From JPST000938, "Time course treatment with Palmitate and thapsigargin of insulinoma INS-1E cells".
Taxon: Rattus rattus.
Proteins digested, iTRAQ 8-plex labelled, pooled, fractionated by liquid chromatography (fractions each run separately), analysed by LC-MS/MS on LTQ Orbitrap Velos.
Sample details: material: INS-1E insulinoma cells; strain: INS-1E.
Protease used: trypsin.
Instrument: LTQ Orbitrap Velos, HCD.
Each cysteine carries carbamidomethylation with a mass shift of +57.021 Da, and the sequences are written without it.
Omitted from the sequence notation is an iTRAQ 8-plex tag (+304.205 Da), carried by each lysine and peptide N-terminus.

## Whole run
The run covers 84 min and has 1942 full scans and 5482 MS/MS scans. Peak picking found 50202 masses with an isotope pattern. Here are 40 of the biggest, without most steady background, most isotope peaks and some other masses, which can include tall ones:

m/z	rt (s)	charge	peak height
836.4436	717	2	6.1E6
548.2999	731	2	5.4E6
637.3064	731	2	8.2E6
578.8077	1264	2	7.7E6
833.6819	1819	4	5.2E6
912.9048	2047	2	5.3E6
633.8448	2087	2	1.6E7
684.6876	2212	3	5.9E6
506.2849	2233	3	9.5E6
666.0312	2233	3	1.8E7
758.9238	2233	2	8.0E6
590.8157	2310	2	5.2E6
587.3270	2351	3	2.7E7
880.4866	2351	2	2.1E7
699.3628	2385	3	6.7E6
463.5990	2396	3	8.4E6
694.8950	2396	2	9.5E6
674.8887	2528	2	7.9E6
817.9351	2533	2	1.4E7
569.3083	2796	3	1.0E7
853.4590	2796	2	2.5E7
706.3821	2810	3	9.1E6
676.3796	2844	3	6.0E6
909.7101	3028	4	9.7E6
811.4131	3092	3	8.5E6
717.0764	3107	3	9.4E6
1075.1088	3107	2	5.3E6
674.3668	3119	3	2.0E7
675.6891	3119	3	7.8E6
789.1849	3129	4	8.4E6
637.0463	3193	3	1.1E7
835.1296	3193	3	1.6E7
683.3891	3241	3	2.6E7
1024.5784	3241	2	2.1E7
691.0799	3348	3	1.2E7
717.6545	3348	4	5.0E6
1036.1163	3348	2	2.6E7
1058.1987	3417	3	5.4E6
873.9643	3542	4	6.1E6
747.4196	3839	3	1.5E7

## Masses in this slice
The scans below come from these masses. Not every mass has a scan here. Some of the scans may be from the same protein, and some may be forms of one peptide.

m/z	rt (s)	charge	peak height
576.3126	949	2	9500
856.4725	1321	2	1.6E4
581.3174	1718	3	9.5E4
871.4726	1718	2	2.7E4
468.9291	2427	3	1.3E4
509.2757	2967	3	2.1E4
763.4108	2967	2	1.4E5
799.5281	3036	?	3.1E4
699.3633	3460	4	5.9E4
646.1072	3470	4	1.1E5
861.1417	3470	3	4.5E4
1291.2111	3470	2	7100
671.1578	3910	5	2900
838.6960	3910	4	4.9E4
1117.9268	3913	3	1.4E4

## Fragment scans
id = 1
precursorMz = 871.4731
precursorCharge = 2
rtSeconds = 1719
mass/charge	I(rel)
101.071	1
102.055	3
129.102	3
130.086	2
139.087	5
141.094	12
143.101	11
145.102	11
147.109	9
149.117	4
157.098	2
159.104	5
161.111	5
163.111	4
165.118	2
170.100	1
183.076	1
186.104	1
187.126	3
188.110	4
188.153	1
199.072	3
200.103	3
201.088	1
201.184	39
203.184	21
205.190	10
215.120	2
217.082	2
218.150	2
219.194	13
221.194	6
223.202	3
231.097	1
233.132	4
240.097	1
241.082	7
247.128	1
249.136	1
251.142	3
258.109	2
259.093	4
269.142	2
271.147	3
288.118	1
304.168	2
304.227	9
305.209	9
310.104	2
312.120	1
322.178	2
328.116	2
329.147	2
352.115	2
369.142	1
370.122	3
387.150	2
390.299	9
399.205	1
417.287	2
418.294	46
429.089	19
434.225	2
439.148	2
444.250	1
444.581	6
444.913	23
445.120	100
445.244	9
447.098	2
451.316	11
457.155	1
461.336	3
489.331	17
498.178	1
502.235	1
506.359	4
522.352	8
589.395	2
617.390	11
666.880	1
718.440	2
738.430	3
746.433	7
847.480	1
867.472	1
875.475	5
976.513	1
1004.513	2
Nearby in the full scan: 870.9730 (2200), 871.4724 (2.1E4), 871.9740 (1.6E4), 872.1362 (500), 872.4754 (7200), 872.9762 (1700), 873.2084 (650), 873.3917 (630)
Best candidate: LAQEEESEAK
Estimated probability: 99%
Lower-ranked matches: none
From: Pescadillo homolog (Pes1, Q3B8N8, Rattus norvegicus)
Annotated peaks: 101.07 is Imm-Q, 102.06 is Imm-E, 288.12 is SEA internal, 305.21 is cleaved tag, 329.15 is AQE internal, 369.14 is QEE-H2O internal, 387.15 is QEE internal, 390.30 is a1, 418.29 is b1, 451.32 is y1, 461.34 is a2, 489.33 is b2, 522.35 is y2, 589.40 is a3, 617.39 is b3, 718.44 is a4, 738.43 is y4, 746.43 is b4, 847.48 is a5, 867.47 is y5, 875.48 is b5, 976.51 is a6, 1004.51 is b6

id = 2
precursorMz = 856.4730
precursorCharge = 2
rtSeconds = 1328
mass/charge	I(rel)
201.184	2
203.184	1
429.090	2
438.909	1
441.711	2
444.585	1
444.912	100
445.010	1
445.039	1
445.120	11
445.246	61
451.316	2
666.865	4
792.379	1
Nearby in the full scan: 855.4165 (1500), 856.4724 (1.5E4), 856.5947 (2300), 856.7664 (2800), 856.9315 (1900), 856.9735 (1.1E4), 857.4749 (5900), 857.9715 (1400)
Best candidate: SNGDNVVVGDK
Estimated probability: 60%
Lower-ranked matches: none
From: Inositol 1,4,5-trisphosphate-gated calcium channel ITPR3 (Itpr3, Q63269, Rattus norvegicus), if the peptide is right
Annotated peaks: 451.32 is y1, 792.38 is b5

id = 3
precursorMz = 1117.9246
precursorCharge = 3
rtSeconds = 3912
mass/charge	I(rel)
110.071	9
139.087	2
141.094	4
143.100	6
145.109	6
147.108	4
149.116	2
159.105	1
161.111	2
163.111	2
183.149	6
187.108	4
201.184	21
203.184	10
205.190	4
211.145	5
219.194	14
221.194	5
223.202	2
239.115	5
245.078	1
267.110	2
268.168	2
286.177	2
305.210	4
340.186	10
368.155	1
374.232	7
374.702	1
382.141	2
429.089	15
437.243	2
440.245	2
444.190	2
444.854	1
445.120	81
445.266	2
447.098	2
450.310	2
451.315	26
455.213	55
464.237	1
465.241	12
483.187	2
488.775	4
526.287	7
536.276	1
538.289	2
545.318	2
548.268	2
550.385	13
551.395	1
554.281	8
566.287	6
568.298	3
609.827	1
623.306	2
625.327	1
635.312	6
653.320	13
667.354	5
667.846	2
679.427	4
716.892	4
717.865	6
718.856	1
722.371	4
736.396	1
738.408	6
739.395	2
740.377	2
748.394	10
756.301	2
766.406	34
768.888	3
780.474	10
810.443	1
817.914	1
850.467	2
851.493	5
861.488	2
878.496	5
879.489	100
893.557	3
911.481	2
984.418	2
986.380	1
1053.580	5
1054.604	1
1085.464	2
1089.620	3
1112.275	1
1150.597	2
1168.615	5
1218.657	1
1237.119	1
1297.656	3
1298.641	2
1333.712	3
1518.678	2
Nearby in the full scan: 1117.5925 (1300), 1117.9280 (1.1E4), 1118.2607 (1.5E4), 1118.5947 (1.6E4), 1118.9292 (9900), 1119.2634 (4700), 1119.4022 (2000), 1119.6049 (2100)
Best candidate: CTSLLPLEDVVSVVTHEDCITEVK
Estimated probability: 99%
Lower-ranked matches: none
From: Inositol 1,4,5-trisphosphate-gated calcium channel ITPR3 (Itpr3, Q63269, Rattus norvegicus)
Annotated peaks: 110.07 is Imm-H, 183.15 is LP-CO internal, 187.11 is VS internal, 211.15 is LP internal, 239.12 is TH internal, 245.08 is ED internal, 267.11 is HE internal, 268.17 is VVS-H2O internal, 286.18 is VVS internal, 305.21 is cleaved tag, 340.19 is PLE internal, 368.16 is THE internal, 437.24 is a1, 451.32 is y1, 455.21 is PLED internal, 465.24 is b1, 483.19 is THED internal, 538.29 is a2, 550.39 is y2, 551.40 is y2 isotope, 554.28 is PLEDV internal, 566.29 is b2, 625.33 is a3, 635.31 is b3-H2O, 653.32 is b3, 679.43 is y3, 717.87 is y9++, 738.41 is a4, 748.39 is b4-H2O, 766.41 is b4, 780.47 is y4, 817.91 is y11++, 851.49 is a5, 861.49 is b5-H2O, 879.49 is b5, 893.56 is y5, 1053.58 is y6, 1089.62 is b7, 1150.60 is y7-H2O, 1168.62 is y7, 1218.66 is b8, 1297.66 is y8, 1298.64 is y8 isotope

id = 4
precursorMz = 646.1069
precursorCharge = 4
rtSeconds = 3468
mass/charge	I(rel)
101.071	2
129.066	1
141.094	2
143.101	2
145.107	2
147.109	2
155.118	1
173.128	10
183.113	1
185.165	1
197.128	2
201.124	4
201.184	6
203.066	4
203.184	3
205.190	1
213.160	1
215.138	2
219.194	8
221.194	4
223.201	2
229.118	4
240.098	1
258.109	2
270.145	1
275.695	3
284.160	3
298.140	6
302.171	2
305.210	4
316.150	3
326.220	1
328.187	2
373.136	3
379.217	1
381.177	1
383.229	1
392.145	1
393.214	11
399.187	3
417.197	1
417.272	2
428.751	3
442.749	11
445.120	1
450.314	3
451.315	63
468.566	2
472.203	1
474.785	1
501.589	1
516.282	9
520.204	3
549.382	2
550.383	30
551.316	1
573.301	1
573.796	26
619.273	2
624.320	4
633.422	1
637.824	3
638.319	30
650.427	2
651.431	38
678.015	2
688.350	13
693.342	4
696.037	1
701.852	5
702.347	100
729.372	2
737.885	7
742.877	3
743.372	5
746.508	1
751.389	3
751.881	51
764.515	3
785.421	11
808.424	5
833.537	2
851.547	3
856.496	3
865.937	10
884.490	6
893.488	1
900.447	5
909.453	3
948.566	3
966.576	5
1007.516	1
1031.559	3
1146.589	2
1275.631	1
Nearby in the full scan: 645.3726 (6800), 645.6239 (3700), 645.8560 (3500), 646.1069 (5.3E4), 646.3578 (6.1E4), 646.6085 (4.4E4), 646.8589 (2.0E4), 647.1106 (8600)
Best candidate: FVD(-h2o)HVFDEQVIDSLTVK
Estimated probability: 85%
Lower-ranked matches: none
From: Dolichyl-diphosphooligosaccharide--protein glycosyltransferase subunit 1 (Rpn1, P07153, Rattus norvegicus)
Annotated peaks: 101.07 is Imm-Q, 173.13 is SL-CO internal, 183.11 is SL-H2O internal, 185.17 is VI-CO internal, 197.13 is LT-H2O internal, 201.12 is SL internal, 203.07 is DS internal, 213.16 is VI internal, 215.14 is LT internal, 229.12 is ID internal, 240.10 is EQ-H2O internal, 258.11 is EQ internal, 275.70 is y2++, 284.16 is SLT-H2O internal, 298.14 is IDS-H2O internal, 302.17 is SLT internal, 305.21 is cleaved tag, 316.15 is IDS internal, 326.22 is y3++, 328.19 is VID internal, 373.14 is DEQ internal, 392.15 is FDE internal, 393.21 is b4++, 417.20 is DSLT internal, 417.27 is y5-H2O++, 442.75 is b5++, 451.32 is y1, 472.20 is DEQV internal, 474.79 is y6-H2O++, 516.28 is b6++, 520.20 is FDEQ internal, 550.38 is y2, 573.80 is b7++, 633.42 is y3-H2O, 638.32 is b8++, 651.43 is y3, 693.34 is b9-H2O++, 702.35 is b9++, 742.88 is b10-H2O++, 743.37 is b10-NH3++, 746.51 is y4-H2O, 751.88 is b10++, 764.52 is y4, 785.42 is b4, 808.42 is b11++, 833.54 is y5-H2O, 851.55 is y5, 856.50 is a5, 865.94 is b12++, 884.49 is b5, 900.45 is b13-H2O++, 909.45 is b13++, 948.57 is y6-H2O, 966.58 is y6, 1007.52 is b15-H2O++, 1031.56 is b6, 1146.59 is b7, 1275.63 is b8

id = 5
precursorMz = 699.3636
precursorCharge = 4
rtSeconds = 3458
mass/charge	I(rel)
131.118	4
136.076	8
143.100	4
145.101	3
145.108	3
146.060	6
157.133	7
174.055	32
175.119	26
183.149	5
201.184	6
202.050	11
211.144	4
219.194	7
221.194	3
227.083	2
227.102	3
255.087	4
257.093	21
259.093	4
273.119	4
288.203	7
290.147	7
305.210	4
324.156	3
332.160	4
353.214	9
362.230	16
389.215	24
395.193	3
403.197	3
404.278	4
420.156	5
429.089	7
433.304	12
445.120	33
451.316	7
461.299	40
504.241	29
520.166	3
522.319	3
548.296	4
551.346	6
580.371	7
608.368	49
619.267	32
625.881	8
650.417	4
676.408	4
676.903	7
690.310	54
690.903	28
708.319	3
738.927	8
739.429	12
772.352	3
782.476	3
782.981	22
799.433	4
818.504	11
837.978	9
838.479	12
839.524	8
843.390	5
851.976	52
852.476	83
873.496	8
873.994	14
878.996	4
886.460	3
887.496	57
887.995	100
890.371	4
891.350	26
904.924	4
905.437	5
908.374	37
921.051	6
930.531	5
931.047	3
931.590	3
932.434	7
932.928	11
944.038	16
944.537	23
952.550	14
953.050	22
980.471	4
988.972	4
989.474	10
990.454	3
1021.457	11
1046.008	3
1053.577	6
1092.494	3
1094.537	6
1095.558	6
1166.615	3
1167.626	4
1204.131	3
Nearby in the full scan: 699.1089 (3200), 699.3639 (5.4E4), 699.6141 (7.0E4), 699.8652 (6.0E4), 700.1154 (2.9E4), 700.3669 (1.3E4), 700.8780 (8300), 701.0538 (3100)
Best candidate: GVFPLLYREPPEAIW(diox)ADDVDR
Estimated probability: 90%
Lower-ranked matches: none
From: Pyruvate kinase PKLR (Pklr, P12928, Rattus norvegicus)
Annotated peaks: 136.08 is Imm-Y, 175.12 is y1, 183.15 is PL-CO internal, 211.14 is PL internal, 227.10 is EP internal, 273.12 is y2-NH3, 290.15 is y2, 305.21 is cleaved tag, 324.16 is EPP internal, 332.16 is IW(diox) internal, 362.23 is b1, 389.22 is y3, 395.19 is PPEA internal, 403.20 is AIW(diox) internal, 433.30 is a2, 461.30 is b2, 504.24 is y4, 520.17 is W(diox)ADD internal, 580.37 is a3, 608.37 is b3, 619.27 is y5, 625.88 is b8++, 690.31 is y6, 708.32 is y12++, 738.93 is b10++, 739.43 is b10++ isotope, 818.50 is b5, 851.98 is b12++, 852.48 is b12++ isotope, 887.50 is b13++, 888.00 is b13++ isotope, 890.37 is y7-H2O, 891.35 is y7-NH3, 908.37 is y7, 931.59 is b6, 932.43 is y15++, 932.93 is y15++ isotope, 944.04 is b14++, 944.54 is b14++ isotope, 988.97 is y16++, 989.47 is y16++ isotope, 1021.46 is y8, 1092.49 is y9

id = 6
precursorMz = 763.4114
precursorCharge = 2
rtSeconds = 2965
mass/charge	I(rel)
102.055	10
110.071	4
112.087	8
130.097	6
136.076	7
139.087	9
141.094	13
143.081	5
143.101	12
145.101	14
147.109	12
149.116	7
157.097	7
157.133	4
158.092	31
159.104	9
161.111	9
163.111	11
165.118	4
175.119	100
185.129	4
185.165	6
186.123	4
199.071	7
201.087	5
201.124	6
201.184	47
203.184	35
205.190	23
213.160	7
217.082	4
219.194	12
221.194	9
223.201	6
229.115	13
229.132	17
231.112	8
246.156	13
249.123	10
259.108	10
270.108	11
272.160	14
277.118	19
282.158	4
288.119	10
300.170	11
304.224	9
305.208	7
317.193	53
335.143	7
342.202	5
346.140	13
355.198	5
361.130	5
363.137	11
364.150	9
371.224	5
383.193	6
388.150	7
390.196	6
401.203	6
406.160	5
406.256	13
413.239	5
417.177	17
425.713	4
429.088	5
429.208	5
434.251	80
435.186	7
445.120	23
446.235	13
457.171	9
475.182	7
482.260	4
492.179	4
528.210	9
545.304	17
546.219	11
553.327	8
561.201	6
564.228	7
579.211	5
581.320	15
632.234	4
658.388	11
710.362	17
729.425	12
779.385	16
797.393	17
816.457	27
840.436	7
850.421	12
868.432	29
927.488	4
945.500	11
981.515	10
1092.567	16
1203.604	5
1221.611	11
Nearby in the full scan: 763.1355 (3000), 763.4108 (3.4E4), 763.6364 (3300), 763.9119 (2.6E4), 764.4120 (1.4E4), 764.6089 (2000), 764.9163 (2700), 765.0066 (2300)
Best candidate: EFESAIVEAAR
Estimated probability: 99%
Lower-ranked matches: none
From: Spliceosome associated factor 3, U4/U6 recycling protein (Sart3, D3ZAS8, Rattus norvegicus)
Annotated peaks: 102.06 is Imm-E, 112.09 is Imm-R-NH3, 143.08 is AA internal, 157.13 is AI-CO internal, 158.09 is y1-NH3, 175.12 is y1, 185.13 is AI internal, 185.17 is IV-CO internal, 199.07 is ES-H2O internal, 201.09 is EA internal, 201.12 is VE-CO internal, 213.16 is IV internal, 217.08 is ES internal, 229.12 is VE internal, 229.13 is y2-NH3, 246.16 is y2, 249.12 is FE-CO internal, 259.11 is FE-H2O internal, 270.11 is ESA-H2O internal, 272.16 is SAI internal, 277.12 is FE internal, 288.12 is ESA internal, 300.17 is y3-NH3, 305.21 is cleaved tag, 317.19 is y3, 342.20 is IVE internal, 346.14 is FES-H2O internal, 364.15 is FES internal, 371.22 is SAIV internal, 401.20 is ESAI internal, 406.26 is a1, 413.24 is AIVE internal, 429.21 is y4-NH3, 434.25 is b1, 435.19 is FESA internal, 446.24 is y4, 545.30 is y5, 553.33 is a2, 581.32 is b2, 658.39 is y6, 710.36 is b3, 729.43 is y7, 779.39 is b4-H2O, 797.39 is b4, 816.46 is y8, 840.44 is a5, 850.42 is b5-H2O, 868.43 is b5, 927.49 is y9-H2O, 945.50 is y9, 981.52 is b6, 1092.57 is y10

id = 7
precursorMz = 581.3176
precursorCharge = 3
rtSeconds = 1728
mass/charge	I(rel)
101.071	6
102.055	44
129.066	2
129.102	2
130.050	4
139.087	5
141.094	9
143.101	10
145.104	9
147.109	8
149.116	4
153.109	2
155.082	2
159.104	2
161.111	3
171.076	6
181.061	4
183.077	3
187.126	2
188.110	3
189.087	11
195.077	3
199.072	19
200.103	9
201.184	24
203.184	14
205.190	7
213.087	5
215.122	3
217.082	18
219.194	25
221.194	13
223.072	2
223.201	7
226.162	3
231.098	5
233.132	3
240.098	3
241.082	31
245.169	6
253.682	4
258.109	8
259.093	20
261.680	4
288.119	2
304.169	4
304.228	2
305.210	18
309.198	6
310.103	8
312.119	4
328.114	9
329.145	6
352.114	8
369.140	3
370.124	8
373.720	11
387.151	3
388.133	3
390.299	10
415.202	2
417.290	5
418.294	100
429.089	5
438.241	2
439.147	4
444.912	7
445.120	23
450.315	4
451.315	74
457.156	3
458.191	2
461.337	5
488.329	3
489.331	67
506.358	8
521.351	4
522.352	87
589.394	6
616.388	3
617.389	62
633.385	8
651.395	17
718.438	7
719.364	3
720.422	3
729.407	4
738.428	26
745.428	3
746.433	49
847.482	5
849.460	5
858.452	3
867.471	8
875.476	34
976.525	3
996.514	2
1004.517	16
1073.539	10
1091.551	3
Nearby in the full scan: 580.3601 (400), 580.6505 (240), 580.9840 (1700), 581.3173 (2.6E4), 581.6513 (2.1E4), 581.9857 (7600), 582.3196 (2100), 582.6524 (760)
The same neutral mass as scan 1, in a different charge state and at about the same time. Recurring here: scan 1's b3, b4, b5, b6, y1, y2, y4 and y5.
Best candidate: LAQEEESEAK
Estimated probability: 99%
Lower-ranked matches: none
From: Pescadillo homolog (Pes1, Q3B8N8, Rattus norvegicus)
Annotated peaks: 101.07 is Imm-Q, 102.06 is Imm-E, 189.09 is ES-CO internal, 199.07 is ES-H2O internal, 200.10 is AQ internal, 217.08 is ES internal, 226.16 is y1++, 231.10 is EE-CO internal, 240.10 is QE-H2O internal, 241.08 is EE-H2O internal, 258.11 is QE internal, 259.09 is EE internal, 261.68 is y2++, 288.12 is SEA internal, 305.21 is cleaved tag, 329.15 is AQE internal, 369.14 is QEE-H2O internal, 370.12 is EEE-H2O internal, 387.15 is QEE internal, 388.13 is EEE internal, 390.30 is a1, 418.29 is b1, 451.32 is y1, 458.19 is AQEE internal, 461.34 is a2, 489.33 is b2, 522.35 is y2, 589.39 is a3, 617.39 is b3, 633.39 is y3-H2O, 651.40 is y3, 718.44 is a4, 720.42 is y4-H2O, 729.41 is b4-NH3, 738.43 is y4, 746.43 is b4, 847.48 is a5, 849.46 is y5-H2O, 858.45 is b5-NH3, 867.47 is y5, 875.48 is b5, 976.53 is a6, 996.51 is y6, 1004.52 is b6, 1073.54 is b7-H2O, 1091.55 is b7

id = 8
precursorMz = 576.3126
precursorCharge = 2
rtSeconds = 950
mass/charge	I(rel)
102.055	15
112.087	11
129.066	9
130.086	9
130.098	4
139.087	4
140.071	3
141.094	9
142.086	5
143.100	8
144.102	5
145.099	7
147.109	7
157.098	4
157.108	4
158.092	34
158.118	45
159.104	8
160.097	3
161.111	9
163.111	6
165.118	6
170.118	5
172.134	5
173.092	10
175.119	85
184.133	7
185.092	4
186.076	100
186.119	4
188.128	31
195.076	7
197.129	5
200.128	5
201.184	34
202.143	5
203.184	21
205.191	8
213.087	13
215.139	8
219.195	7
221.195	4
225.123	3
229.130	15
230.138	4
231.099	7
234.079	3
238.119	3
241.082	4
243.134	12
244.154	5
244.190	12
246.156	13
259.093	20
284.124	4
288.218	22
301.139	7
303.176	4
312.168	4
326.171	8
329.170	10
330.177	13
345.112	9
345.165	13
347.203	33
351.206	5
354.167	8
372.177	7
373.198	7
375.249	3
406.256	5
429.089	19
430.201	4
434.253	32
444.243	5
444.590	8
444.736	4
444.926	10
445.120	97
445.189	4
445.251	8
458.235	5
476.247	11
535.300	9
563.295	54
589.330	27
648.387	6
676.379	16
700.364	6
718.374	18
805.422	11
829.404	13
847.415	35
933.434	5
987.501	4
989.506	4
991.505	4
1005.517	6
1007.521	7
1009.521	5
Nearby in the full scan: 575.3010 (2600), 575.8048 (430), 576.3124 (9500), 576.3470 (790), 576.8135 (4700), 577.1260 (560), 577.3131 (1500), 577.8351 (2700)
Best candidate: EEIETAR
Estimated probability: 99%
Lower-ranked matches: none
From: KIF-binding protein (Kifbp, Q4G074, Rattus norvegicus)
Annotated peaks: 102.06 is Imm-E, 112.09 is Imm-R-NH3, 157.11 is y1-H2O, 158.09 is y1-NH3, 175.12 is y1, 229.13 is y2-NH3, 246.16 is y2, 330.18 is y3-NH3, 347.20 is y3, 354.17 is EIE-H2O internal, 372.18 is EIE internal, 406.26 is a1, 434.25 is b1, 458.24 is y4-H2O, 476.25 is y4, 535.30 is a2, 563.30 is b2, 589.33 is y5, 648.39 is a3, 676.38 is b3, 700.36 is y6-H2O, 718.37 is y6, 805.42 is b4

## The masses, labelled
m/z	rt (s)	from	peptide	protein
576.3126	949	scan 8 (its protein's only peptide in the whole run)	EEIETAR	Kifbp (rests on one peptide)
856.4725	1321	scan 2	SNGDNVVVGDK (uncertain)	Itpr3, if the peptide is right
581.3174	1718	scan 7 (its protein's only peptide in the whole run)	LAQEEESEAK	Pes1 (rests on one peptide)
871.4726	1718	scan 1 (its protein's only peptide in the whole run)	LAQEEESEAK	Pes1 (rests on one peptide)
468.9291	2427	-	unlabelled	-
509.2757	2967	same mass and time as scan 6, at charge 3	EFESAIVEAAR	Sart3
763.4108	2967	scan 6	EFESAIVEAAR	Sart3
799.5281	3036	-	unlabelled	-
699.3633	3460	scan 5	GVFPLLYREPPEAIW(diox)ADDVDR	Pklr
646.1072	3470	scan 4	FVD(-h2o)HVFDEQVIDSLTVK	Rpn1
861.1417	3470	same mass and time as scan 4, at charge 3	FVD(-h2o)HVFDEQVIDSLTVK	Rpn1
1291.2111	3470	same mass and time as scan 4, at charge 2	FVD(-h2o)HVFDEQVIDSLTVK	Rpn1
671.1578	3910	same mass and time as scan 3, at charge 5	CTSLLPLEDVVSVVTHEDCITEVK	Itpr3
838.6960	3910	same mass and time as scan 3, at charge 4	CTSLLPLEDVVSVVTHEDCITEVK	Itpr3
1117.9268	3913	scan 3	CTSLLPLEDVVSVVTHEDCITEVK	Itpr3